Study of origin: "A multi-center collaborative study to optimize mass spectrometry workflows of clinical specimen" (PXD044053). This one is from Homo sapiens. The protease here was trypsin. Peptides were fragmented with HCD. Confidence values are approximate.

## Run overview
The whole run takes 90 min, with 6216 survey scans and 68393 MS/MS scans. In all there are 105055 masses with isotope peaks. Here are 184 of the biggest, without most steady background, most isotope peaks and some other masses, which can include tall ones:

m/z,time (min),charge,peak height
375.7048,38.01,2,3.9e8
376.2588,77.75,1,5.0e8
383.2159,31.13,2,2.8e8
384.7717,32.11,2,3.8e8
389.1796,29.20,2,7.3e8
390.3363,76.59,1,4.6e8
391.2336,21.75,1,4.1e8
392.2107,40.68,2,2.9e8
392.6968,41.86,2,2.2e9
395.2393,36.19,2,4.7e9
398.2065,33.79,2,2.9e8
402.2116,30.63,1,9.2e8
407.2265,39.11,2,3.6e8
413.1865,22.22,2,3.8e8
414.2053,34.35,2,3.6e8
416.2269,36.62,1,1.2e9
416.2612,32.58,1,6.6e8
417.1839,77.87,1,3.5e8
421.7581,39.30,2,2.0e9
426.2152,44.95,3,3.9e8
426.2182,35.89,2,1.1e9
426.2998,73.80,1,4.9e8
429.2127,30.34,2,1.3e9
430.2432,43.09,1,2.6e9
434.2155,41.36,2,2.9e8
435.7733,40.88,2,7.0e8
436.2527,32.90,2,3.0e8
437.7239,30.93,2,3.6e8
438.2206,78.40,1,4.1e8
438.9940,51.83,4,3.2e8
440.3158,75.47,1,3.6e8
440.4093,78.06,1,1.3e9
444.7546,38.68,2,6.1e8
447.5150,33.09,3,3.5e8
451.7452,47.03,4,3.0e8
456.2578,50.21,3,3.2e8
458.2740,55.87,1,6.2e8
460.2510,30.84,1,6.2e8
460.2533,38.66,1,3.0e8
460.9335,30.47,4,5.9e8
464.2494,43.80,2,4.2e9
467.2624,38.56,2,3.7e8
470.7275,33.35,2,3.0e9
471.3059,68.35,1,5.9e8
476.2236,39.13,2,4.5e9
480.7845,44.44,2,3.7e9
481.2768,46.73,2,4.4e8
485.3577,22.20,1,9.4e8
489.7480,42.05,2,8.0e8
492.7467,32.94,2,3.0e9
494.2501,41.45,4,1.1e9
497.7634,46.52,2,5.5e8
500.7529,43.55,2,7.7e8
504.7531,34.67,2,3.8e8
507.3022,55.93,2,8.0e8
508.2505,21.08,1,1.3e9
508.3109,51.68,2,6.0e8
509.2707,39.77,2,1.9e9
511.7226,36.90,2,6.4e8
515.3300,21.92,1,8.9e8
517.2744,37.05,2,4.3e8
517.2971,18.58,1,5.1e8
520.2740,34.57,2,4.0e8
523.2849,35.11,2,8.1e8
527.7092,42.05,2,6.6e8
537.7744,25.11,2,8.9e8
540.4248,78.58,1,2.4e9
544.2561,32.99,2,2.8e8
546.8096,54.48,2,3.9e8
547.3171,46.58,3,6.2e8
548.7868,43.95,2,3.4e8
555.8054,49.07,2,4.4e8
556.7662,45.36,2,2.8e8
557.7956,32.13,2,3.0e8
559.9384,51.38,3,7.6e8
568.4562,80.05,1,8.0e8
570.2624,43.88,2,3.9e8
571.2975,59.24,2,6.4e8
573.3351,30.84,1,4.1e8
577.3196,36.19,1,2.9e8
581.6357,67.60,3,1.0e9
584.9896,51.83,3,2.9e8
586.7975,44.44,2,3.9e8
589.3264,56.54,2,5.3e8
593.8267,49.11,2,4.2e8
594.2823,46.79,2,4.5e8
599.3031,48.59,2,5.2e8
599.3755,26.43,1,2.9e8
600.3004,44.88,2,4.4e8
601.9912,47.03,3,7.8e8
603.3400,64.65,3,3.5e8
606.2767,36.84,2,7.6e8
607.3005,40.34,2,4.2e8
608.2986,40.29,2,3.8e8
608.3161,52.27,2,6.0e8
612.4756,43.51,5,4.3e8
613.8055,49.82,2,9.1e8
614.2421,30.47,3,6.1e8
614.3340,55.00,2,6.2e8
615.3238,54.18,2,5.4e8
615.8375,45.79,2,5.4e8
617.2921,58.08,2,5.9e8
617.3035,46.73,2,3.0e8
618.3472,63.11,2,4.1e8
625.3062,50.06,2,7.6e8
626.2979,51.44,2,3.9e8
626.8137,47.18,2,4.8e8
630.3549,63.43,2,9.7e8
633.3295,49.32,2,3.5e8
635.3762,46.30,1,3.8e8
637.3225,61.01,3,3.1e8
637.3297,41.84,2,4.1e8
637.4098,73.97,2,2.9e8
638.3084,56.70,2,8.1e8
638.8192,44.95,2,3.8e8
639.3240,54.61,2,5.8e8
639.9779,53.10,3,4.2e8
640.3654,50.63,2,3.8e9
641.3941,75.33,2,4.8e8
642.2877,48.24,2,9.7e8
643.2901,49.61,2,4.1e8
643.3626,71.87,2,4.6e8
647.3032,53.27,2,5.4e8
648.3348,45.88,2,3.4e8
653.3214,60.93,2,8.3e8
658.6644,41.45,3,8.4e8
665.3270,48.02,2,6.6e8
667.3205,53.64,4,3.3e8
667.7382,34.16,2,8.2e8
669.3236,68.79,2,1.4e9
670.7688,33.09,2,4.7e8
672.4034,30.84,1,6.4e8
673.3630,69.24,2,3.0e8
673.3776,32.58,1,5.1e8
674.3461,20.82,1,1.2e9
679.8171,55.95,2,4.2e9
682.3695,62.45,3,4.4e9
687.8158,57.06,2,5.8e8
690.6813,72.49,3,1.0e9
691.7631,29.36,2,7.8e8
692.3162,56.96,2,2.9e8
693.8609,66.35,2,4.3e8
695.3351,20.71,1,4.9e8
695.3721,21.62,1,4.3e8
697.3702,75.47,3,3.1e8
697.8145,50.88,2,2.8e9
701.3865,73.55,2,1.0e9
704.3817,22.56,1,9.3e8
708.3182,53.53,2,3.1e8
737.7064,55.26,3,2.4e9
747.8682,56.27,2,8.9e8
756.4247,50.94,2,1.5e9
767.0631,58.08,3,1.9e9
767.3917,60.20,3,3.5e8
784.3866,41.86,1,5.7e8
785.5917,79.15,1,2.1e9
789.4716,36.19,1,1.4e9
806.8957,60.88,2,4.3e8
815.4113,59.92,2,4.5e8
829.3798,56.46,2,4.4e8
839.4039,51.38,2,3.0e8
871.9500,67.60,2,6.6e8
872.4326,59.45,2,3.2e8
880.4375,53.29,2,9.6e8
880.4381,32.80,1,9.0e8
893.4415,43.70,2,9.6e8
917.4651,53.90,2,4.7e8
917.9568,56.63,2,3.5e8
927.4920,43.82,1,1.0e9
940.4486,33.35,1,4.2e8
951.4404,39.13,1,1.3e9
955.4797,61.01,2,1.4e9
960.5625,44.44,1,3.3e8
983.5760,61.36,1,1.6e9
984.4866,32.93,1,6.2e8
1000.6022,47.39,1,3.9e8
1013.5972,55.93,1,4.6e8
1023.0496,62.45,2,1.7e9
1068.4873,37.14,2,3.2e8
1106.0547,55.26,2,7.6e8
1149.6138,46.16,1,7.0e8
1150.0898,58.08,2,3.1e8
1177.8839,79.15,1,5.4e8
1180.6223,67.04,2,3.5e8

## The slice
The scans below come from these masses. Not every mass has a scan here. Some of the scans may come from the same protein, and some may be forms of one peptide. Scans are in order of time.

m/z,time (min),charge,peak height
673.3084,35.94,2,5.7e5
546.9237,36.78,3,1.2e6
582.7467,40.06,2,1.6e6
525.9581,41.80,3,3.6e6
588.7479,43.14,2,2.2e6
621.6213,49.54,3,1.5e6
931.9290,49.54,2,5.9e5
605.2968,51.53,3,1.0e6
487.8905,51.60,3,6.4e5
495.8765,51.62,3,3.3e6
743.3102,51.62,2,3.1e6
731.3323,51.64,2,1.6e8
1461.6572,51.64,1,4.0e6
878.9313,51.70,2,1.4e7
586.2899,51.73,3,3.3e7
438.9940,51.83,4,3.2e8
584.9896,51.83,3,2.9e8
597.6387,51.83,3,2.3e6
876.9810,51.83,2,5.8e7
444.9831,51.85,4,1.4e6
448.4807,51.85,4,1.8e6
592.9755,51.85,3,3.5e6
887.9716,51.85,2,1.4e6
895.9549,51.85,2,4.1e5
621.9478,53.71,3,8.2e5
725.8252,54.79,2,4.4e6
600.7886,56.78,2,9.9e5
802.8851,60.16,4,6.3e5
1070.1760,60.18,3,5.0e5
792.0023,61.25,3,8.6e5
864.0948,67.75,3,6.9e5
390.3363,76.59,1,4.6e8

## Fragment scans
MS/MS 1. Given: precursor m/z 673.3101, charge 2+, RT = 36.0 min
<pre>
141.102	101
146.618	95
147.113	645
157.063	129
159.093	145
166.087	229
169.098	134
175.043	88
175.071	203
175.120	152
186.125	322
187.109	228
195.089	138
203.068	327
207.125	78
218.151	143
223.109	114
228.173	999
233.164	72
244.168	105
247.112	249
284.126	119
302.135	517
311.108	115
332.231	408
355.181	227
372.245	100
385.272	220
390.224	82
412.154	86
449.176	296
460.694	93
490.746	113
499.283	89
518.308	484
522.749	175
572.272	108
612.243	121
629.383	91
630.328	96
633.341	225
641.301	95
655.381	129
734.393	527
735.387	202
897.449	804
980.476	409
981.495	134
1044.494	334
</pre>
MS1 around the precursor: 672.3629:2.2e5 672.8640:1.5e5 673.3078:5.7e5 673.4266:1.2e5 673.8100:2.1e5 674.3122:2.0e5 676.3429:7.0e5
Identified fragments:
- y1 +K, 147.113
- y2 +K(+57.02), 332.231
- y3 +W, 518.308
- y4 +D, 633.341
- y5 +T, 734.393
- y6 +Y, 897.449
- y7 +M(+15.99), 1044.494
- y7++, 522.749
- y8++ +V, 572.272
- b2 +SD, 203.068
- b3 +V, 302.135
- b4 +M(+15.99), 449.176
- b5 +Y, 612.243
- y7-CH4SO++, 490.746
- b3-H2O, 284.126
- a2, 175.071
- internal VM(+15.99), 247.112
- internal M(+15.99)Y, 311.108
- internal M(+15.99)YT, 412.154
- W immonium, 159.093
First choice: SDVM(+15.99)YTDWK(+57.02)K (confidence 0.55) or SDVM(+15.99)YTDWKK(+57.02) (confidence 0.35)
Too few site-determining ions to place the modification firmly.

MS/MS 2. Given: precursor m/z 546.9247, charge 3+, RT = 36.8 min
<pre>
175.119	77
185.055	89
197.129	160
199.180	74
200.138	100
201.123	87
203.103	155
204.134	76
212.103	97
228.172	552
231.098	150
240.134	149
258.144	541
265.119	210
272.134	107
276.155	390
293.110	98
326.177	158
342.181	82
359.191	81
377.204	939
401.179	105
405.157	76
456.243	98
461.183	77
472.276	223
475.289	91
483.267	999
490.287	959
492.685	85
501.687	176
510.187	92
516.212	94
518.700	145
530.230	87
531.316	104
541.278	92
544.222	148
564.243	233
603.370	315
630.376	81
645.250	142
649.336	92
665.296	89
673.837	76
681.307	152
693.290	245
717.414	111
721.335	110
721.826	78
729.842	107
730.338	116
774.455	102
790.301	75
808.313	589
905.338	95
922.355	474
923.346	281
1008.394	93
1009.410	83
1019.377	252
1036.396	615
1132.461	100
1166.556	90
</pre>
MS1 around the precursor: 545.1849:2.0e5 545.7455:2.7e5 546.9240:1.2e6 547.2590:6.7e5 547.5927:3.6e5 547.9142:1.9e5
Identified fragments:
- y2 +EK, 276.155
- y3 +T, 377.204
- y4 +L, 490.287
- y5 +L, 603.370
- y6 +N, 717.414
- y11++, 673.837
- b2 +YE, 293.110
- b4 +RD, 564.243
- b5 +E, 693.290
- b6 +D, 808.313
- b7 +N, 922.355
- b8 +N, 1036.396
- b8++, 518.700
- y2-H2O, 258.144
- y3-H2O, 359.191
- y4-H2O, 472.276
- y12-NH3++, 729.842
- b6-H2O, 790.301
- b7-NH3, 905.338
- b8-NH3, 1019.377
- b8-NH3++, 510.187
- b9-NH3, 1132.461
- a2, 265.119
- internal TE-CO, 203.103
- internal TE, 231.098
- internal RD, 272.134
- internal ERD, 401.179
- y12-NH3++ isotope, 730.338
First choice: YERDEDNNLLTEK (confidence 0.99)

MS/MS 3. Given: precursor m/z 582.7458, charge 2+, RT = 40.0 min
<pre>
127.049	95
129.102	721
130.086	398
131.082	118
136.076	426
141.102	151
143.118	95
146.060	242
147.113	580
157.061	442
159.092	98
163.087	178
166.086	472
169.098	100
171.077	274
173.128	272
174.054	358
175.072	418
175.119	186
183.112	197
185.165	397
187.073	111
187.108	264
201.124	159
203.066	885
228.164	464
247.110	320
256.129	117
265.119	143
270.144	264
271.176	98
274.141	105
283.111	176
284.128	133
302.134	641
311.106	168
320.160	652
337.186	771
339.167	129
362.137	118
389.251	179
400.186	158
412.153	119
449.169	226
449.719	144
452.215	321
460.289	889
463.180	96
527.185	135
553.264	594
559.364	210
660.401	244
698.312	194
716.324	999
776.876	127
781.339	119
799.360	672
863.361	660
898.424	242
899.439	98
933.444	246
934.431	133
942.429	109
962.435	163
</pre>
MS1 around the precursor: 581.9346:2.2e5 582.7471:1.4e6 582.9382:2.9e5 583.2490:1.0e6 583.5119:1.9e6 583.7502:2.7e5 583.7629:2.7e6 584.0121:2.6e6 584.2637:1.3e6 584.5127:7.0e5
Identified fragments:
- y1 +K, 147.113
- y2 +W(+3.99), 337.186
- y3 +D, 452.215
- y4 +T, 553.264
- y5 +Y, 716.324
- y6 +M(+15.99), 863.361
- y7 +V, 962.435
- b2 +SD, 203.066
- b3 +V, 302.134
- b4 +M(+15.99), 449.169
- y1-H2O, 129.102
- y1-NH3, 130.086
- y2-NH3, 320.160
- y5-H2O, 698.312
- y6-CH4SO, 799.360
- y7-CH4SO, 898.424
- b3-H2O, 284.128
- a2, 175.072
- a3, 274.141
- internal VM(+15.99), 247.110
- internal YT, 265.119
- internal M(+15.99)Y-CO, 283.111
- internal M(+15.99)Y, 311.106
- internal DVM(+15.99), 362.137
- internal M(+15.99)YT, 412.153
- Y immonium, 136.076
- W immonium, 159.092
First choice: SDVM(+15.99)YTDW(+3.99)K (confidence 0.90)

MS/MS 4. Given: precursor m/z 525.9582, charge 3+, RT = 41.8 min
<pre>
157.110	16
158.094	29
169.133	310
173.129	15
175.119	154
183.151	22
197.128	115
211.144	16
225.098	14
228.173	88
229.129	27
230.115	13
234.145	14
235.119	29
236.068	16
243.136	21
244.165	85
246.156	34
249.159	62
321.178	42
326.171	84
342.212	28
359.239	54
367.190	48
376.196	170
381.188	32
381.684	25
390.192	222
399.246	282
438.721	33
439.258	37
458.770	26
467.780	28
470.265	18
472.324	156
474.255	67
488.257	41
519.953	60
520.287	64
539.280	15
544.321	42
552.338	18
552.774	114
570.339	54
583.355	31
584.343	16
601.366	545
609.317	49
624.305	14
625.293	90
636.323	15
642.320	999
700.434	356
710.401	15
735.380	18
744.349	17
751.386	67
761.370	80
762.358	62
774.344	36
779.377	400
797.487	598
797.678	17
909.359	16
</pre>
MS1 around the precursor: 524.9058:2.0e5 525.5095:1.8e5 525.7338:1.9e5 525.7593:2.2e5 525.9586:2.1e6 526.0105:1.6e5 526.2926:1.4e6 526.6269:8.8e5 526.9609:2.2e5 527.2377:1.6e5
Identified fragments:
- y1 +R, 175.119
- y2 +A, 246.156
- y3 +L, 359.239
- y4 +L, 472.324
- y5 +E, 601.366
- y6 +V, 700.434
- y7 +P, 797.487
- y7++, 399.246
- y8++ +H, 467.780
- b6, 642.320
- b7 +H, 779.377
- b7++, 390.192
- b8++ +P, 438.721
- b9++ +V, 488.257
- b10++ +E, 552.774
- b11++ +L, 609.317
- y1-H2O, 157.110
- y1-NH3, 158.094
- y2-NH3, 229.129
- y3-NH3, 342.212
- y5-H2O, 583.355
- y5-NH3, 584.343
- y8-H2O++, 458.770
- b6-H2O, 624.305
- b6-NH3, 625.293
- b7-H2O, 761.370
- b7-NH3, 762.358
- b7-H2O++, 381.188
- b7-NH3++, 381.684
- a7, 751.386
- prec-H2O+++, 519.953
- prec-NH3+++, 520.287
- internal PV-CO, 169.133
- internal PV, 197.128
- internal HP, 235.119
- internal LE, 243.136
- internal PVE, 326.171
- internal PVELL, 552.338
First choice: RLEAGDHPVELLAR (confidence 0.99)

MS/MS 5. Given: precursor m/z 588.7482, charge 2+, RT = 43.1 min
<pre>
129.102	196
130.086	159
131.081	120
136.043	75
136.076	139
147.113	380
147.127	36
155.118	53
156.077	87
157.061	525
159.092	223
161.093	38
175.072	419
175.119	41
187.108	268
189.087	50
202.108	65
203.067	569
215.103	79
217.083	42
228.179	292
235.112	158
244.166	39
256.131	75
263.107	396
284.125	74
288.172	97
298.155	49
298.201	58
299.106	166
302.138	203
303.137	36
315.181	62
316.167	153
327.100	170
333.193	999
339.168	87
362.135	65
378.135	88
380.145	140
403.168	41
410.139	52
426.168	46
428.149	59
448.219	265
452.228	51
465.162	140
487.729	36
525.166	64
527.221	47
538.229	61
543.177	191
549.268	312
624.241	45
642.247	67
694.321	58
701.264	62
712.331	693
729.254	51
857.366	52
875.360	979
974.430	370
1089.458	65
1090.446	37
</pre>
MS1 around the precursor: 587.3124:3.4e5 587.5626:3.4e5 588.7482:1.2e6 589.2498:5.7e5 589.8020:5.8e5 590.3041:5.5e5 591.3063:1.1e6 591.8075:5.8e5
Relative to scan 3, this peptide measures about 12.00 Da heavier. Recurring here: that scan's b2, b3 and y1. Moved by the same mass: scan 3's y6 to 875.360, y7 to 974.430.
Identified fragments:
- y1 +K, 147.113
- y2 +W, 333.193
- y3 +D, 448.219
- y4 +T, 549.268
- y5 +Y, 712.331
- y6 +M(+31.99), 875.360
- y7 +V, 974.430
- y8 +D, 1089.458
- b2 +SD, 203.067
- b3 +V, 302.138
- b4 +M(+31.99), 465.162
- y1-H2O, 129.102
- y1-NH3, 130.086
- y2-H2O, 315.181
- y2-NH3, 316.167
- y5-H2O, 694.321
- b3-H2O, 284.125
- a2, 175.072
- internal DV-CO, 187.108
- internal TD-CO, 189.087
- internal DV, 215.103
- internal TD, 217.083
- internal VM(+31.99)-CO, 235.112
- internal VM(+31.99), 263.107
- internal M(+31.99)Y-CO, 299.106
- internal M(+31.99)Y, 327.100
- internal YTD-H2O, 362.135
- internal DVM(+31.99), 378.135
- internal YTD, 380.145
- internal M(+31.99)YT-H2O, 410.139
- internal VM(+31.99)Y, 426.168
- internal M(+31.99)YT, 428.149
- internal VM(+31.99)YT, 527.221
- internal M(+31.99)YTD, 543.177
- Y immonium, 136.076
- W immonium, 159.092
First choice: SDVM(+31.99)YTDWK (confidence 0.90)

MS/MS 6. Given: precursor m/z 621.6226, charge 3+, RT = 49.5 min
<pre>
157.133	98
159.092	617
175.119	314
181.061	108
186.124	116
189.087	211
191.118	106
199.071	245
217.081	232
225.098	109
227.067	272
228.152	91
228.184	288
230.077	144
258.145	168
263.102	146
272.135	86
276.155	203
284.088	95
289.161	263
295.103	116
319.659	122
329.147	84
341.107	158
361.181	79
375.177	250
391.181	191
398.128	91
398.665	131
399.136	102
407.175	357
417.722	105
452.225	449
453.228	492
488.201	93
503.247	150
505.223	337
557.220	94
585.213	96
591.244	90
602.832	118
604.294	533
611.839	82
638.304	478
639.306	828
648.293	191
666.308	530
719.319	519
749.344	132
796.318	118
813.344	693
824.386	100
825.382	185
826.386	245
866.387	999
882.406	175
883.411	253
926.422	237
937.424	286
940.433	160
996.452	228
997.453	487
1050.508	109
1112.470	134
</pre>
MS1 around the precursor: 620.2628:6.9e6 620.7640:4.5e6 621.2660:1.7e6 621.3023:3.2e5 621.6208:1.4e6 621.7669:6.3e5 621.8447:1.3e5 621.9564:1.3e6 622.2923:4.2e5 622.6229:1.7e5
Identified fragments:
- y2 +EK, 276.155
- y3 +D, 391.181
- y4 +N, 505.223
- y5 +V, 604.294
- y6 +D, 719.319
- y7 +F, 866.387
- y8 +A, 937.424
- y9 +L, 1050.508
- b2 +DT, 217.081
- b4 +K(+57.02)T, 503.247
- b5 +Y, 666.308
- b6 +M(+15.99), 813.344
- b6++, 407.175
- b7 +L, 926.422
- b8 +A, 997.453
- y2-H2O, 258.145
- y4-NH3, 488.201
- b2-H2O, 199.071
- b5-H2O, 648.293
- b6-CH4SO, 749.344
- b6-NH3, 796.318
- b6-NH3++, 398.665
- a2, 189.087
- internal ND, 230.077
- internal FD, 263.102
- internal DVN, 329.147
First choice: DTK(+57.02)TYM(+15.99)LAFDVNDEK (confidence 0.70)

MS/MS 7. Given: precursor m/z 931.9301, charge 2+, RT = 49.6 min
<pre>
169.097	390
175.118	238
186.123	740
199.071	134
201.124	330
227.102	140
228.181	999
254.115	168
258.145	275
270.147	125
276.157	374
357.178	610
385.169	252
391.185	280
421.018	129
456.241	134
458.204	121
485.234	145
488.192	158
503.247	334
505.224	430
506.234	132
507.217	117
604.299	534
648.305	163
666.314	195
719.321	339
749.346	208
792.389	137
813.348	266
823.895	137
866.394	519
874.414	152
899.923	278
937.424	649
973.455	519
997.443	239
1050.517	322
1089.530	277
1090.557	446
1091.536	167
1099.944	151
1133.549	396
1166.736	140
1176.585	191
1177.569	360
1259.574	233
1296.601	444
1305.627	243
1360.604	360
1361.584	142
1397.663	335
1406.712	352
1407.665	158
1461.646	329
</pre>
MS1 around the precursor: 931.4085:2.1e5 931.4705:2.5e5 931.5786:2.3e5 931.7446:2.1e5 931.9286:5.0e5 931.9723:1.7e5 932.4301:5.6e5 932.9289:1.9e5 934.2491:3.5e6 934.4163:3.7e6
Identified fragments: none
First choice: unassigned

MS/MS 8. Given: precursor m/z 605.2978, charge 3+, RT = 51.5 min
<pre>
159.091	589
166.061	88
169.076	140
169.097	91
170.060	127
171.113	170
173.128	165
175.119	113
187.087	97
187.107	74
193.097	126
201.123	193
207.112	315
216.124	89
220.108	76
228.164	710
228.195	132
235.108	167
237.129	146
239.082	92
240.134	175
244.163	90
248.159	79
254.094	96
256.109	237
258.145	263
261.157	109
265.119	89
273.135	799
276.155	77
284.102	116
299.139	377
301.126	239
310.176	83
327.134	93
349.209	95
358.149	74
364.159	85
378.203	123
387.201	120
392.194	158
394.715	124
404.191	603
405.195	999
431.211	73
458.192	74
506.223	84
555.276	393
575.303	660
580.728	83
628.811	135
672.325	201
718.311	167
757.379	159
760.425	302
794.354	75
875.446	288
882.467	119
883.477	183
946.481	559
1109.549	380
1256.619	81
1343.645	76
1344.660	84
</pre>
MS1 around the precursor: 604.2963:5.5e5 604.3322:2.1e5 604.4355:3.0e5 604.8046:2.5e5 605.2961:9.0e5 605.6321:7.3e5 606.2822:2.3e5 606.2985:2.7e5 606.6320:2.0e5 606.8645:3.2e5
Identified fragments:
- y2 +TK, 248.159
- y3 +T, 349.209
- y5 +PE, 575.303
- y6 +K(+57.02), 760.425
- y7 +D, 875.446
- y8 +A, 946.481
- y9 +Y, 1109.549
- y9++, 555.276
- y10 +F, 1256.619
- y10++, 628.811
- y11 +S, 1343.645
- y11++, 672.325
- y13++ +GL, 757.379
- b2 +NW, 301.126
- b3 +G, 358.149
- b2-NH3, 284.102
- a2, 273.135
- internal GLS-H2O, 240.134
- internal GLS, 258.145
- W immonium, 159.091
- y11 isotope, 1344.660
First choice: NWGLSFYADK(+57.02)PETTK (confidence 0.90)

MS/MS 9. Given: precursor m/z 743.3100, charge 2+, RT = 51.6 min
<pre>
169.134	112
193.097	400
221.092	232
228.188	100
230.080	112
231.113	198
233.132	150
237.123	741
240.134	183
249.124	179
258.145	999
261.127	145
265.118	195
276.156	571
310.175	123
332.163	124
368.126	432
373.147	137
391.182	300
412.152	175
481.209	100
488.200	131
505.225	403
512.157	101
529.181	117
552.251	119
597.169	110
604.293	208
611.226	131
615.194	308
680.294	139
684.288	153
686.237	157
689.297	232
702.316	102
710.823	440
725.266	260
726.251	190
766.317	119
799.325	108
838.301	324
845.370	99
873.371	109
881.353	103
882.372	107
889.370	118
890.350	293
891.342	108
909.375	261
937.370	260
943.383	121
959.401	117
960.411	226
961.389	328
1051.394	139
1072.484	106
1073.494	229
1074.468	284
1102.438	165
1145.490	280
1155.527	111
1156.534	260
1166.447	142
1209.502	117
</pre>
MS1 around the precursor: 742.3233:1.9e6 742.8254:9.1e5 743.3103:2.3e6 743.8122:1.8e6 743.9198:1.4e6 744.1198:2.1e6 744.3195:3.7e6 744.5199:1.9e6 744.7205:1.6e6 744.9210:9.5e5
Identified fragments:
- y2 +EK, 276.156
- y3 +D, 391.182
- y4 +N, 505.225
- y5 +V, 604.293
- y7 +FD(+23.96), 890.350
- y8 +A, 961.389
- y9 +L, 1074.468
- b2 +TY, 265.118
- b3 +M(+15.99), 412.152
- y2-H2O, 258.145
- y4-NH3, 488.200
- y6-H2O, 725.266
- y6-NH3, 726.251
- a2, 237.123
- internal M(+15.99)LA, 332.163
First choice: TYM(+15.99)LAFDVNDEK + an aluminium ion in place of three protons (+23.958 Da) (site open) (confidence 0.90)

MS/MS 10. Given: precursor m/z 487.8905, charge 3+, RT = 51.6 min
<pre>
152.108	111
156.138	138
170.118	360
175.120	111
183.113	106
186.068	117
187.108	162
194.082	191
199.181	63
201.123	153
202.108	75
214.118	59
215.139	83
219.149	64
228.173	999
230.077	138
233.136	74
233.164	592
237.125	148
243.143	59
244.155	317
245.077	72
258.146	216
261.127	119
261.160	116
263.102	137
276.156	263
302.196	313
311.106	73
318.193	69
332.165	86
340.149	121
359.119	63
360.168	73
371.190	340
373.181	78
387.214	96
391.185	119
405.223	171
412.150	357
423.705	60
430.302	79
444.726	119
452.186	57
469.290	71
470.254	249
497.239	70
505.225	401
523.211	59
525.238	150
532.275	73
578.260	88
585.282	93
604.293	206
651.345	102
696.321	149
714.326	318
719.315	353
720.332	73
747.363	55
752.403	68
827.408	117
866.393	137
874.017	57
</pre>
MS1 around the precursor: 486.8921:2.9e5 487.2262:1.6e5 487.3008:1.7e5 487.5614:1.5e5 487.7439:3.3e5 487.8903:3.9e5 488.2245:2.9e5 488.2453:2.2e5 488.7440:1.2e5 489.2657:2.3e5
Relative to scan 9, this peptide measures about 23.96 Da lighter. Shared peaks include that scan's b3, y2, y3, y4 and y5. Moved by the same mass: scan 9's y7 to 866.393.
Identified fragments:
- y2 +EK, 276.156
- y3 +D, 391.185
- y4 +N, 505.225
- y5 +V, 604.293
- y6 +D, 719.315
- y6++, 360.168
- y7 +F, 866.393
- b3 +TYM(+15.99), 412.150
- b4 +L, 525.238
- y2-H2O, 258.146
- b5-CH4SO, 532.275
- b5-H2O, 578.260
- a2, 237.125
- internal M(+15.99)LA, 332.165
- internal NDE, 359.119
First choice: TYM(+15.99)LAFDVNDEK (confidence 0.99)

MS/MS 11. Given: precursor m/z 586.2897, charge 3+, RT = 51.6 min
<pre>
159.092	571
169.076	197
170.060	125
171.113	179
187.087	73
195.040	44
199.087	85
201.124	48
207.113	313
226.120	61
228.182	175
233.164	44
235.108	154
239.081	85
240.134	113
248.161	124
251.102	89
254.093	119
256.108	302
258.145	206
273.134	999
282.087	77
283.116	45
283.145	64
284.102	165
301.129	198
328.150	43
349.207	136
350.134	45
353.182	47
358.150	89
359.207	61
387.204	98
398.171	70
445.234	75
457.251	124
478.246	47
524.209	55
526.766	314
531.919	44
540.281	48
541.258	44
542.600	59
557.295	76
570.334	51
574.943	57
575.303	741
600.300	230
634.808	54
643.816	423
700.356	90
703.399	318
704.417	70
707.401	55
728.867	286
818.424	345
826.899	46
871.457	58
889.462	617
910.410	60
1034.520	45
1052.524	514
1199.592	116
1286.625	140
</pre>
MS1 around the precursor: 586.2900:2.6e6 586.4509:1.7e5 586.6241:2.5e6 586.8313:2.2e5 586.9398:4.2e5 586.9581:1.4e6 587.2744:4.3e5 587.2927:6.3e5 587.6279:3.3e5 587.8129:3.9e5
Relative to scan 8, this peptide measures about 57.02 Da lighter. Shared peaks include that scan's b2, b3, y2, y3 and y5. Moved by the same mass, divided by the ion's charge: scan 8's y6 to 703.399, y7 to 818.424, y8 to 889.462, y9 to 1052.524, y9++ to 526.766.
Identified fragments:
- y2 +TK, 248.161
- y3 +T, 349.207
- y4 +E, 478.246
- y5 +P, 575.303
- y6 +K, 703.399
- y7 +D, 818.424
- y8 +A, 889.462
- y8++, 445.234
- y9 +Y, 1052.524
- y9++, 526.766
- y10 +F, 1199.592
- y10++, 600.300
- y11 +S, 1286.625
- y11++, 643.816
- y12++ +L, 700.356
- y13++ +G, 728.867
- b2 +NW, 301.129
- b3 +G, 358.150
- y5-H2O, 557.295
- y8-H2O, 871.457
- y9-H2O, 1034.520
- y11-H2O++, 634.808
- b2-H2O, 283.116
- b2-NH3, 284.102
- a2, 273.134
- internal GL, 171.113
- internal LS, 201.124
- internal SF-CO, 207.113
- internal SF, 235.108
- internal GLS-H2O, 240.134
- internal GLS, 258.145
- internal PET, 328.150
- internal YAD, 350.134
- internal SFY, 398.171
- W immonium, 159.092
First choice: NWGLSFYADKPETTK (confidence 0.99)

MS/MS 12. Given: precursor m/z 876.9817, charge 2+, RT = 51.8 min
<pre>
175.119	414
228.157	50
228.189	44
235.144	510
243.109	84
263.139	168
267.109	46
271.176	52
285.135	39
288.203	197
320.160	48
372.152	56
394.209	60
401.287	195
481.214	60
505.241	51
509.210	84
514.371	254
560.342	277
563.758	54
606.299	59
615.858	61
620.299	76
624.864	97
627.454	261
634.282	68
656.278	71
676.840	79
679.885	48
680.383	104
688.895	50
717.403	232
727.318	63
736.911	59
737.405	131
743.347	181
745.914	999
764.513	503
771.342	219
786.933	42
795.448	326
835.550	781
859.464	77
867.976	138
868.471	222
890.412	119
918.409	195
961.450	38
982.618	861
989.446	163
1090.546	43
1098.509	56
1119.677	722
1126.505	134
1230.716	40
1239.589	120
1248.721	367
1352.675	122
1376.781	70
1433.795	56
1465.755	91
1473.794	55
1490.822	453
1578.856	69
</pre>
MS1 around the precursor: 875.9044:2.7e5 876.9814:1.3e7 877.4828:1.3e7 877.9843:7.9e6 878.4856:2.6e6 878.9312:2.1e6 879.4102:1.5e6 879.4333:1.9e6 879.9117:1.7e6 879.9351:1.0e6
Identified fragments:
- y1 +R, 175.119
- y2 +L, 288.203
- y3 +I, 401.287
- y4 +L, 514.371
- y5 +L, 627.454
- y6 +H, 764.513
- y7 +A, 835.550
- y8 +F, 982.618
- y9 +H, 1119.677
- y9++, 560.342
- y10 +E, 1248.721
- y10++, 624.864
- y11 +Q, 1376.781
- y11++, 688.895
- y12 +G, 1433.795
- y12++, 717.403
- y13 +G, 1490.822
- y13++, 745.914
- y14++ +V, 795.448
- b2 +YV, 263.139
- b3 +G, 320.160
- b5 +GQ, 505.241
- b6 +E, 634.282
- b7 +H, 771.342
- b8 +F, 918.409
- b9 +A, 989.446
- b10 +H, 1126.505
- b10++, 563.758
- b11 +L, 1239.589
- b11++, 620.299
- b12 +L, 1352.675
- b12++, 676.840
- b13 +I, 1465.755
- y2-NH3, 271.176
- y10-H2O, 1230.716
- y10-H2O++, 615.858
- y11-H2O++, 679.885
- y11-NH3++, 680.383
- y13-NH3, 1473.794
- y13-H2O++, 736.911
- y13-NH3++, 737.405
- y14-NH3++, 786.933
- a2, 235.144
- a7, 743.347
- a8, 890.412
- a9, 961.450
- a10, 1098.509
- prec-H2O++, 867.976
- prec-NH3++, 868.471
- internal GGQ, 243.109
- internal EH, 267.109
- internal HF, 285.135
- internal GGQE, 372.152
First choice: YVGGQEHFAHLLILR (confidence 0.99)

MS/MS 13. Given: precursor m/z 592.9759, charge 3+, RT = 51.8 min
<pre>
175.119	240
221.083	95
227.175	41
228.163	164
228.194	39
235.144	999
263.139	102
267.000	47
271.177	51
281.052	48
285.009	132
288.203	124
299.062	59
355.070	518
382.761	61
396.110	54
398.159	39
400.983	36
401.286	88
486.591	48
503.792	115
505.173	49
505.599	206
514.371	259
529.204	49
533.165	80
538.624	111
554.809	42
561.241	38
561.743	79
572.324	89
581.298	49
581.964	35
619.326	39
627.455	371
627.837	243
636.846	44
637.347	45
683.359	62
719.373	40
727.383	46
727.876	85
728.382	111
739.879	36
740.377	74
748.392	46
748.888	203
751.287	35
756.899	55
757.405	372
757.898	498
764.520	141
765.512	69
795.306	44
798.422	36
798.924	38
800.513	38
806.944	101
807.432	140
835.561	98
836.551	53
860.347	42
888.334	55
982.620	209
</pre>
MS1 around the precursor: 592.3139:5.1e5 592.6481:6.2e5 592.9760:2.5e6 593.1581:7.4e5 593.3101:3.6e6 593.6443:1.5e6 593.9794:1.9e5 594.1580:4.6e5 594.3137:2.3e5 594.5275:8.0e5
Relative to scan 12, the neutral mass is about 23.96 Da heavier. The peaks in common include scan 12's y1, y2, y3, y4, y5, y6, y7 and y8. Moved by the same mass, divided by the ion's charge: that scan's b7 to 795.306, y10++ to 636.846, y13++ to 757.898, y14++ to 807.432.
Identified fragments:
- y1 +R, 175.119
- y2 +L, 288.203
- y3 +I, 401.286
- y4 +L, 514.371
- y5 +L, 627.455
- y6 +H, 764.520
- y6++, 382.761
- y7 +A, 835.561
- y8 +F, 982.620
- y10++ +E(+23.96)H, 636.846
- y12+++ +GQ, 486.591
- y13++ +G, 757.898
- y13+++, 505.599
- y14++ +V, 807.432
- y14+++, 538.624
- b2 +YV, 263.139
- b7, 795.306
- b7++, 398.159
- y2-NH3, 271.177
- y10-H2O++, 627.837
- y13-H2O++, 748.888
- y14-H2O++, 798.422
- y14-NH3++, 798.924
- a2, 235.144
- internal LL, 227.175
- internal GGQE(+23.96), 396.110
- y10++ isotope, 637.347
First choice: YVGGQEHFAHLLILR with an aluminium ion in place of three protons (+23.958 Da) (unlocalised) (confidence 0.90)

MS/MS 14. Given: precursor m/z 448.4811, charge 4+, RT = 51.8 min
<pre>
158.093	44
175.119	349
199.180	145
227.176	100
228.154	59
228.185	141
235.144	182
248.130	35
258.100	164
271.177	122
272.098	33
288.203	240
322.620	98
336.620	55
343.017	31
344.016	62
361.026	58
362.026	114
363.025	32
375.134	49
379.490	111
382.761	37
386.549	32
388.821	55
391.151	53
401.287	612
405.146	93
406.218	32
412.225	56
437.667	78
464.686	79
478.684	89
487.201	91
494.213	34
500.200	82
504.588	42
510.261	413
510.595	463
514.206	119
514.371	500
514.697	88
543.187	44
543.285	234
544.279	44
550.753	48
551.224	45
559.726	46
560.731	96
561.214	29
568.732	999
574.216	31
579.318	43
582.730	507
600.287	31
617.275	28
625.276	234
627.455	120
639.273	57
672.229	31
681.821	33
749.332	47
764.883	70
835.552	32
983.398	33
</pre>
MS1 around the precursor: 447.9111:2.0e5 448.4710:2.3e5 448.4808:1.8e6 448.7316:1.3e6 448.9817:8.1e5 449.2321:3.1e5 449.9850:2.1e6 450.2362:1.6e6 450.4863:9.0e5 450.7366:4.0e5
Against scan 12, this peptide measures about 37.95 Da heavier. Recurring here: that scan's y1, y2, y3, y4, y5 and y7. Moved by the same mass, divided by the ion's charge: scan 12's b6 to 672.229, b10++ to 582.730, b11++ to 639.273, y13++ to 764.883.
Identified fragments:
- y1 +R, 175.119
- y2 +L, 288.203
- y3 +I, 401.287
- y4 +L, 514.371
- y5 +L, 627.455
- y6++ +H, 382.761
- y7 +A, 835.552
- y13++, 764.883
- y13+++, 510.261
- y14+++ +V, 543.285
- b6, 672.229
- b7++ +H, 405.146
- b8++ +F, 478.684
- b9++ +A, 514.206
- b10++ +H, 582.730
- b10+++, 388.821
- b11++ +L, 639.273
- y1-NH3, 158.093
- y2-NH3, 271.177
- b10-NH3++, 574.216
- a2, 235.144
- internal LL-CO, 199.180
- internal LL, 227.176
- y13+++ isotope, 510.595
First choice: YVGGQEHFAHLLILR, carrying a calcium ion in place of two protons (+37.947 Da) at an undetermined site (confidence 0.90)

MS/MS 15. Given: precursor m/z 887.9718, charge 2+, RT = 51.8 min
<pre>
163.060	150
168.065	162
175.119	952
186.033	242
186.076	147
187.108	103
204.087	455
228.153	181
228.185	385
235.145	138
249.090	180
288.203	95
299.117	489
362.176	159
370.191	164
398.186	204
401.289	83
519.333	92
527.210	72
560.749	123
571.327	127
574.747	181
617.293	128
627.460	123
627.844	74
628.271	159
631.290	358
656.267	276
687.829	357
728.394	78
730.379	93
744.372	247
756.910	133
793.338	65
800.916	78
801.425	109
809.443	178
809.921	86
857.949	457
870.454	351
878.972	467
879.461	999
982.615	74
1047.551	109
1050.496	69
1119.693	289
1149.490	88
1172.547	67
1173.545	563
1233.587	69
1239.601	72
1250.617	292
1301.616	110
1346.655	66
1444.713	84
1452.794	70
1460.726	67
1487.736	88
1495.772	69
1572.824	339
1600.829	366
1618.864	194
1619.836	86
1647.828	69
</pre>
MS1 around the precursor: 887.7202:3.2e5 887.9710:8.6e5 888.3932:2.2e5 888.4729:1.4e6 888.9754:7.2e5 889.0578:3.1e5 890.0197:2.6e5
Relative to scan 12, the neutral mass is about 21.98 Da heavier. Shared peaks include that scan's y1, y2, y3, y5, y8 and y9. Moved by the same mass, divided by the ion's charge: scan 12's b6 to 656.267, b7 to 793.338, b10++ to 574.747, b11++ to 631.290, b12++ to 687.829.
Identified fragments:
- y1 +R, 175.119
- y2 +L, 288.203
- y3 +I, 401.289
- y5 +LL, 627.460
- y8 +FAH, 982.615
- y9 +H, 1119.693
- y12++ +GQE(+21.98), 728.394
- y13++ +G, 756.910
- b6, 656.267
- b7 +H, 793.338
- b10++ +FAH, 574.747
- b11++ +L, 631.290
- b12++ +L, 687.829
- b13 +I, 1487.736
- b13++, 744.372
- b14 +L, 1600.829
- b14++, 800.916
- y13-NH3, 1495.772
- a2, 235.145
- a6, 628.271
- a14, 1572.824
- prec-H2O++, 878.972
- prec-NH3++, 879.461
First choice: YVGGQEHFAHLLILR plus a sodium ion in place of a proton (+21.982 Da), site not determined (confidence 0.90)

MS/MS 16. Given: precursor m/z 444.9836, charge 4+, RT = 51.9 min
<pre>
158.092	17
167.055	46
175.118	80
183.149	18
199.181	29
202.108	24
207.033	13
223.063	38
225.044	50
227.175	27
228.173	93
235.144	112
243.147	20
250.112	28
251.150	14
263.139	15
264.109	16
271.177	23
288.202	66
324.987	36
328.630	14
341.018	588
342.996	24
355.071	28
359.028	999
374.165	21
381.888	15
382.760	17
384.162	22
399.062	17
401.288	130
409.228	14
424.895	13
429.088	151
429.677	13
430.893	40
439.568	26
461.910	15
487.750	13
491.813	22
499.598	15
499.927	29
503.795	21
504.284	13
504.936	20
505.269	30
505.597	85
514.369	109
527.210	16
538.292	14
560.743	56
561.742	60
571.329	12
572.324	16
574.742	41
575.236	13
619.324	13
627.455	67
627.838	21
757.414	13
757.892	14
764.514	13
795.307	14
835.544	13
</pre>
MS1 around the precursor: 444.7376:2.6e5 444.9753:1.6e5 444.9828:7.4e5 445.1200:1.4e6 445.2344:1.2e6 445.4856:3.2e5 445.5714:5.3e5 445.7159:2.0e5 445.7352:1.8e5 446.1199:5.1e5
Same neutral mass and time as scan 13, whose y3, y4, y5, y6, y6++, y7, y13++ and y13+++ are here too. So this is probably the same peptide, although on its own this scan gives no match.
Identified fragments: none
First choice: not identified

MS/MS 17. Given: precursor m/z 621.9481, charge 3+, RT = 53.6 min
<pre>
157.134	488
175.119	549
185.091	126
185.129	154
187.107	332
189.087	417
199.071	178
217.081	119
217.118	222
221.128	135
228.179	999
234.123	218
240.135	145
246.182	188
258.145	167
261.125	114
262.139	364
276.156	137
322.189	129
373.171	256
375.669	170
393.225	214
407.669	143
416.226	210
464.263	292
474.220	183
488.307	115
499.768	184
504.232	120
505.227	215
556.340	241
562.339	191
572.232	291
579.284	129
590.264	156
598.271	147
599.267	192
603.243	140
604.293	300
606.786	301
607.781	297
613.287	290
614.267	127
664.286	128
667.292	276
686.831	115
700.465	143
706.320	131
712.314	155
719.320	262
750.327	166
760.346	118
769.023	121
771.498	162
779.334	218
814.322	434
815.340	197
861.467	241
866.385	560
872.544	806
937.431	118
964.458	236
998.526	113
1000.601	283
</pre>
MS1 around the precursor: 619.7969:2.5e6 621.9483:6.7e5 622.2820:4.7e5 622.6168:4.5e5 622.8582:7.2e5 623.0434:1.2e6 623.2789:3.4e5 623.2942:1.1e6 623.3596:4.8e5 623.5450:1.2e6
Against scan 10, the neutral mass is about 402.17 Da heavier. Recurring here: scan 10's y2, y4, y5, y6 and y7. Shifted by that mass: scan 10's b3 to 814.322 (b6 here).
Identified fragments:
- y2 +EK, 276.156
- y4 +ND, 505.227
- y5 +V, 604.293
- y6 +D, 719.320
- y7 +F, 866.385
- y8 +A, 937.431
- y10++ +M(+15.99)L, 599.267
- b2 +DT, 217.081
- b4 +K(+58.01)T, 504.232
- b5 +Y, 667.292
- b6 +M(+15.99), 814.322
- b6++, 407.669
- y2-H2O, 258.145
- y3-H2O, 373.171
- y10-H2O++, 590.264
- b2-H2O, 199.071
- b6-CH4SO, 750.327
- a2, 189.087
First choice: DTK(+58.01)TYM(+15.99)LAFDVNDEK (confidence 0.70)

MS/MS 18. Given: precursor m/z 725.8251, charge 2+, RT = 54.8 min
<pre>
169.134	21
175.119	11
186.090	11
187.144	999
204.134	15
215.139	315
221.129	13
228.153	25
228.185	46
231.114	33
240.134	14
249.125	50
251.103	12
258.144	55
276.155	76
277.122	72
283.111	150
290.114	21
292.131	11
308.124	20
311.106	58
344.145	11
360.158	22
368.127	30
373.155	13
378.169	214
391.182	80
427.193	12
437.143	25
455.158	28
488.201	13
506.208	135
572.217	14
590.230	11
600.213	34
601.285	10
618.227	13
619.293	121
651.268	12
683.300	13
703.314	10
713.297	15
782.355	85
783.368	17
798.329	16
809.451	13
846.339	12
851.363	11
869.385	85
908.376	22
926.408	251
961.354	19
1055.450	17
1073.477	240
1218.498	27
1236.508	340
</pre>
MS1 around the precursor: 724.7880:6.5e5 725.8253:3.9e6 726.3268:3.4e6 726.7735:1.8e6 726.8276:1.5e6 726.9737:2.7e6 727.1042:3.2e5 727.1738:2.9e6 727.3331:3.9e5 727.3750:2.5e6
Identified fragments:
- y2 +EK, 276.155
- y3 +D, 391.182
- y4 +D, 506.208
- y5 +L, 619.293
- y6 +Y, 782.355
- y7 +S, 869.385
- y8 +G, 926.408
- y9 +F, 1073.477
- y10 +M(+31.99), 1236.508
- b2 +TL, 215.139
- b3 +M(+31.99), 378.169
- y2-H2O, 258.144
- y4-H2O, 488.201
- y5-H2O, 601.285
- y10-H2O, 1218.498
- b3-H2O, 360.158
- a2, 187.144
- internal LM(+31.99)-CO, 249.125
- internal SY, 251.103
- internal LM(+31.99), 277.122
- internal M(+31.99)F-CO, 283.111
- internal GSY-H2O, 290.114
- internal FGS, 292.131
- internal GSY, 308.124
- internal M(+31.99)F, 311.106
- internal LDD, 344.145
- internal M(+31.99)FG, 368.127
- internal M(+31.99)FGS, 455.158
First choice: TLM(+31.99)FGSYLDDEK (confidence 0.90)

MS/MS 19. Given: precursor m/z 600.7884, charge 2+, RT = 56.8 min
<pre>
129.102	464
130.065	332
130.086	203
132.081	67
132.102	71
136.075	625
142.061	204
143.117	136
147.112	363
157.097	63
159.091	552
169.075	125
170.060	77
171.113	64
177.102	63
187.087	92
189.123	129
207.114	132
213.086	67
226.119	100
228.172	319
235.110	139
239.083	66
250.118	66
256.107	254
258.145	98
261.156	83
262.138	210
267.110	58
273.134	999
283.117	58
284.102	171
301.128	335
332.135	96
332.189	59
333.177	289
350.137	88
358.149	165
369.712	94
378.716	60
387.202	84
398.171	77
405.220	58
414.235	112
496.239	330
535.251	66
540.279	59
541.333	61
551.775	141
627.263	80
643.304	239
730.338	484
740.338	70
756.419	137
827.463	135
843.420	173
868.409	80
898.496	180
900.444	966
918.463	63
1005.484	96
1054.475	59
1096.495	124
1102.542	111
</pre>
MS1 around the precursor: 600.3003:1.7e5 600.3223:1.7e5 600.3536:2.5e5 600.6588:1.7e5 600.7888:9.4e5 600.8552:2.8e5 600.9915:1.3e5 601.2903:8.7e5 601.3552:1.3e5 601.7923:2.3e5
Against scan 11, the neutral mass is about 556.29 Da lighter. Recurring here: that scan's b2 and b3. Shifted by that mass: scan 11's y6 to 147.112 (y1 here), y7 to 262.138 (y2 here), y8 to 333.177 (y3 here), y9 to 496.239 (y4 here), y10 to 643.304 (y5 here).
Identified fragments:
- y1 +K, 147.112
- y2 +D, 262.138
- y3 +A, 333.177
- y4 +Y, 496.239
- y5 +F, 643.304
- y6 +S, 730.338
- y7 +L, 843.420
- y8 +G, 900.444
- b2 +NW, 301.128
- b3 +G, 358.149
- y1-H2O, 129.102
- y1-NH3, 130.086
- y9-NH3++, 535.251
- b2-H2O, 283.117
- b2-NH3, 284.102
- a2, 273.134
- internal GL-CO, 143.117
- internal GL, 171.113
- internal GLS, 258.145
- internal SFY, 398.171
- Y immonium, 136.075
- W immonium, 159.091
First choice: NWGLSFYADK (confidence 0.99)

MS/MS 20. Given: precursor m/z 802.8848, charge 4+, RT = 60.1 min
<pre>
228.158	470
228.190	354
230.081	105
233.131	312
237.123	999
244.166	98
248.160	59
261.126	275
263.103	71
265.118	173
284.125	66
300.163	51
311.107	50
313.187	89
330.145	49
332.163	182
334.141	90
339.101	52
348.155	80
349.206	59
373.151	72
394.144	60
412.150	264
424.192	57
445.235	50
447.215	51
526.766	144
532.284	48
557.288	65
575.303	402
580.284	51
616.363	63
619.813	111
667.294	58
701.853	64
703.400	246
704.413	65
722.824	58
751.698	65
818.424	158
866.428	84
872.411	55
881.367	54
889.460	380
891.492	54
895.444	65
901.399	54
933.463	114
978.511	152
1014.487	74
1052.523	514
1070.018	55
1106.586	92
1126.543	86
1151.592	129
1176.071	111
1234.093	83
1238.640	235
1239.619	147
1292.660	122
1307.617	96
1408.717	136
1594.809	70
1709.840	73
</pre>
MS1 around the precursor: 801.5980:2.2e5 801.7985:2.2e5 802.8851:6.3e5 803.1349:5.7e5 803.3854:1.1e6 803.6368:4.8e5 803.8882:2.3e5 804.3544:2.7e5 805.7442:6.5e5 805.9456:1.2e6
Identified fragments:
- y2 +TK, 248.160
- y3 +T, 349.206
- y5 +PE, 575.303
- y6 +K, 703.400
- y7 +D, 818.424
- y8 +A, 889.460
- y8++, 445.235
- y9 +Y, 1052.523
- y9++, 526.766
- y10 +V, 1151.592
- y11++ +S, 619.813
- y13 +GL, 1408.717
- y14 +W, 1594.809
- y19++, 1126.543
- y20++ +V, 1176.071
- b2 +TY, 265.118
- b3 +M(+15.99), 412.150
- y5-H2O, 557.288
- b3-CH4SO, 348.155
- b3-H2O, 394.144
- a2, 237.123
- internal M(+15.99)L-CO, 233.131
- internal M(+15.99)L, 261.126
- internal FD, 263.103
- internal YM(+15.99), 311.107
- internal M(+15.99)LA, 332.163
- internal AFD, 334.141
- internal YM(+15.99)L, 424.192
First choice: TYM(+15.99)LAFDVNDEK(+57.02)NWGLSVYADKPETTK (confidence 0.60) or TYM(+15.99)LAFDVNDE(+57.02)KNWGLSVYADKPETTK (confidence 0.05) or TYM(+15.99)LAFDVND(+57.02)EKNWGLSVYADKPETTK (confidence 0.05)
Too few site-determining ions to place the modification firmly.

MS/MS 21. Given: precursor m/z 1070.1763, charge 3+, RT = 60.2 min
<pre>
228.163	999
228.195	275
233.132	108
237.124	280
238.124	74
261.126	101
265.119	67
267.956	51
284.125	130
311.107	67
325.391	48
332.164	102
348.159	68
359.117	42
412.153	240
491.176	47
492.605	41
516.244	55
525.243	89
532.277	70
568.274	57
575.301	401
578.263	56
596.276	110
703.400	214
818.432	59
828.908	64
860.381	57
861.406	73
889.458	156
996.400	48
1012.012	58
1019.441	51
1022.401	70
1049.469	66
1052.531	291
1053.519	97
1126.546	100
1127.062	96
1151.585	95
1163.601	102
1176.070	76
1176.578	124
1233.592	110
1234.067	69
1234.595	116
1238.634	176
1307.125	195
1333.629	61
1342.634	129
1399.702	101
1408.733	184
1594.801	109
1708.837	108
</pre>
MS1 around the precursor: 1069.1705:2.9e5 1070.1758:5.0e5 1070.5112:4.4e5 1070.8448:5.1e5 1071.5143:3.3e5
Compared with scan 10, the neutral mass is about 1746.86 Da heavier. Shared peaks include that scan's b3 and b4. Shifted by that mass, divided by the ion's charge: scan 10's y6++ to 1233.592 (y21++ here).
Identified fragments:
- y5, 575.301
- y6 +K, 703.400
- y7 +D, 818.432
- y8 +A, 889.458
- y9 +Y, 1052.531
- y10 +V, 1151.585
- y11 +S, 1238.634
- y13 +GL, 1408.733
- y14 +W, 1594.801
- y15 +N, 1708.837
- y17++ +EK(+57.02), 1012.012
- y19++ +ND, 1126.546
- y20++ +V, 1176.070
- y21++ +D, 1233.592
- y22++ +F, 1307.125
- y23++ +A, 1342.634
- b2 +TY, 265.119
- b3 +M(+15.99), 412.153
- b4 +L, 525.243
- b5 +A, 596.276
- y23-H2O++, 1333.629
- b5-CH4SO, 532.277
- b5-H2O, 578.263
- a2, 237.124
- internal M(+15.99)L-CO, 233.132
- internal M(+15.99)L, 261.126
- internal YM(+15.99), 311.107
- internal M(+15.99)LA, 332.164
- internal NDE, 359.117
- y20++ isotope, 1176.578
First choice: TYM(+15.99)LAFDVNDEK(+57.02)NWGLSVYADKPETTK (confidence 0.65) or TYM(+15.99)LAFDVNDE(+57.02)KNWGLSVYADKPETTK (confidence 0.05)
Too few site-determining ions to place the modification firmly.

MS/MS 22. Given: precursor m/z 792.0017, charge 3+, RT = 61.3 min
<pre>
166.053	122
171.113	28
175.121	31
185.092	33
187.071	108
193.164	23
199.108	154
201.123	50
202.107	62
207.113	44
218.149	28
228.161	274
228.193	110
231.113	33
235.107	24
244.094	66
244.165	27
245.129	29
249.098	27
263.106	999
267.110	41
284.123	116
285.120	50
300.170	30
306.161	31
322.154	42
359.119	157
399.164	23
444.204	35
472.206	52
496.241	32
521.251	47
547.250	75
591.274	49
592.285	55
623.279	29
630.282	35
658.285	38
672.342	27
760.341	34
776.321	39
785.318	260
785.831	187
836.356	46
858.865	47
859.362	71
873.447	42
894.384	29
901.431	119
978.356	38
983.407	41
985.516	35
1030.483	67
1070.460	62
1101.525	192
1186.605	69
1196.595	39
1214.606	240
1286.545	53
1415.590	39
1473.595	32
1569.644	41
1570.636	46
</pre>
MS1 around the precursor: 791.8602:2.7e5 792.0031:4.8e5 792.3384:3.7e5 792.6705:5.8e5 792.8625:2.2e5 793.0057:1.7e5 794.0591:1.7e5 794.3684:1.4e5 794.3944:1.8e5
Identified fragments:
- y2 +EH, 285.120
- y4 +HV, 521.251
- y5 +A, 592.285
- y7 +ED, 836.356
- y8 +F, 983.407
- y9 +S, 1070.460
- y11 +SE, 1286.545
- y12 +E, 1415.590
- y14 +PG, 1569.644
- y14++, 785.318
- y15++ +F, 858.865
- b2 +DA, 187.071
- b3 +G, 244.094
- b4 +D, 359.119
- b5 +L, 472.206
- b6 +W, 658.285
- y2-H2O, 267.110
- y14-H2O++, 776.321
- internal PGE, 284.123
- y15++ isotope, 859.362
- y14 isotope, 1570.636
First choice: DAGDLWFPGESESFEDAHVEH (confidence 0.99)

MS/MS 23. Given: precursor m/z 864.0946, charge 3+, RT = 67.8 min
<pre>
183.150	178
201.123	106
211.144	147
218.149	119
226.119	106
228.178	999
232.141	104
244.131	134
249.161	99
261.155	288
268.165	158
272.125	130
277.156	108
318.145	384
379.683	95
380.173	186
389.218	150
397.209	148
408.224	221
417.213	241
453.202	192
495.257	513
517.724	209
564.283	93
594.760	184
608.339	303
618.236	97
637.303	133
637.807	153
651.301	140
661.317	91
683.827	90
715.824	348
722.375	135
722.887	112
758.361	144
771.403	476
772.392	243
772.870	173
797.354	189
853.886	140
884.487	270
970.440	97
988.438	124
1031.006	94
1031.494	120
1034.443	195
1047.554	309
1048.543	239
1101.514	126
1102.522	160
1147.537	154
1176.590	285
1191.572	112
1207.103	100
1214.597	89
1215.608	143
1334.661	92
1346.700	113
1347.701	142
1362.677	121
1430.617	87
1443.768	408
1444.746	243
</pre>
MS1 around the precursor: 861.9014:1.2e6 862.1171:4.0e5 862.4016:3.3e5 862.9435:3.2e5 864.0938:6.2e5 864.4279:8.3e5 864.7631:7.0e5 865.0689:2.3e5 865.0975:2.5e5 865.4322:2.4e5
Identified fragments:
- y2 +NK, 261.155
- y3 +F, 408.224
- y4 +S, 495.257
- y5 +L, 608.339
- y6 +Y, 771.403
- y7 +L, 884.487
- y8 +Y, 1047.554
- y9 +E, 1176.590
- y11 +GL, 1346.700
- y12++ +P, 722.375
- b2 +IP, 211.144
- b3 +G, 268.165
- b10, 1147.537
- b12++ +PG, 651.301
- b15++ +LEY, 853.886
- y2-NH3, 244.131
- a2, 183.150
- internal PGY, 318.145
- internal EPGL, 397.209
- internal PGYV, 417.213
- internal PGYVF, 564.283
- y11 isotope, 1347.701
First choice: IPGYVFGHM(+15.99)EPGLEYLYLSFNK (confidence 0.99)

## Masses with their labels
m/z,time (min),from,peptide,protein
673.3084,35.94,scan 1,SDVM(+15.99)YTDWK(+57.02)K (site uncertain),ORM2
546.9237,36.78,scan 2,YERDEDNNLLTEK,SPARC
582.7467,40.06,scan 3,SDVM(+15.99)YTDW(+3.99)K,ORM2
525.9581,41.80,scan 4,RLEAGDHPVELLAR,SPARC
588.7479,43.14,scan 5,SDVM(+31.99)YTDWK,ORM2
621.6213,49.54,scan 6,DTK(+57.02)TYM(+15.99)LAFDVNDEK (uncertain),"ORM1, if the peptide is right"
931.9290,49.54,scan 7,unassigned,-
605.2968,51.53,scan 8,NWGLSFYADK(+57.02)PETTK,ORM2
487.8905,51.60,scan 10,TYM(+15.99)LAFDVNDEK,ORM1
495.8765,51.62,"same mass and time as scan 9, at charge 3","TYM(+15.99)LAFDVNDEK plus an aluminium ion in place of three protons (+23.958 Da), site not determined",ORM1
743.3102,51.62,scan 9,"TYM(+15.99)LAFDVNDEK and an aluminium ion in place of three protons (+23.958 Da), position not fixed by the fragments",ORM1
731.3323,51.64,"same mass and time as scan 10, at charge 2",TYM(+15.99)LAFDVNDEK,ORM1
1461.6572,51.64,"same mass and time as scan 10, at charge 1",TYM(+15.99)LAFDVNDEK,ORM1
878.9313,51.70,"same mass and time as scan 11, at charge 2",NWGLSFYADKPETTK,ORM2
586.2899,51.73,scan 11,NWGLSFYADKPETTK,ORM2
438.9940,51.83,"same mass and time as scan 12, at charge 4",YVGGQEHFAHLLILR,ORM1
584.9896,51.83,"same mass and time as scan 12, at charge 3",YVGGQEHFAHLLILR,ORM1
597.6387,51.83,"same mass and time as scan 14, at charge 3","YVGGQEHFAHLLILR and a calcium ion in place of two protons (+37.947 Da), position not fixed by the fragments",ORM1
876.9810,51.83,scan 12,YVGGQEHFAHLLILR,ORM1
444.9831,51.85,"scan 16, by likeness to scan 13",YVGGQEHFAHLLILR with an aluminium ion in place of three protons (+23.958 Da) (unlocalised),ORM1
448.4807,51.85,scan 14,YVGGQEHFAHLLILR with a calcium ion in place of two protons (+37.947 Da); the site is not settled,ORM1
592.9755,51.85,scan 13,"YVGGQEHFAHLLILR and an aluminium ion in place of three protons (+23.958 Da), position not fixed by the fragments",ORM1
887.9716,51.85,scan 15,"YVGGQEHFAHLLILR, carrying a sodium ion in place of a proton (+21.982 Da) at an undetermined site",ORM1
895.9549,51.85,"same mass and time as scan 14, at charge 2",YVGGQEHFAHLLILR with a calcium ion in place of two protons (+37.947 Da); the site is not settled,ORM1
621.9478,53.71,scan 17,DTK(+58.01)TYM(+15.99)LAFDVNDEK (uncertain),"ORM1, if the peptide is right"
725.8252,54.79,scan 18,TLM(+31.99)FGSYLDDEK,ORM2
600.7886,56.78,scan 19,NWGLSFYADK,ORM2
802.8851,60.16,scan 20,TYM(+15.99)LAFDVNDEK(+57.02)NWGLSVYADKPETTK (uncertain),"ORM1, if the peptide is right"
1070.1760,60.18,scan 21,TYM(+15.99)LAFDVNDEK(+57.02)NWGLSVYADKPETTK (uncertain),"ORM1, if the peptide is right"
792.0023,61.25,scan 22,DAGDLWFPGESESFEDAHVEH,TREM2
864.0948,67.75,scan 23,IPGYVFGHM(+15.99)EPGLEYLYLSFNK,ECM2
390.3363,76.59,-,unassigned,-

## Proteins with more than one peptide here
- Scans 1, 3, 5, 8, 11, 18 and 19: 5 peptides of Alpha-1-acid glycoprotein 2 (ORM2, P19652). These scans cover residues 127-153 and 171-180 of its 201 residues.
- Scans 2 and 4: 2 peptides of SPARC (SPARC, P09486). These scans cover residues 179-191 and 205-218 of its 303 residues.
- Scans 9, 10, 12, 13, 14 and 15: 2 peptides of Alpha-1-acid glycoprotein 1 (ORM1, P02763). These scans cover residues 109-123 and 127-138 of its 201 residues. Scans 6, 17, 20 and 21 may belong here too.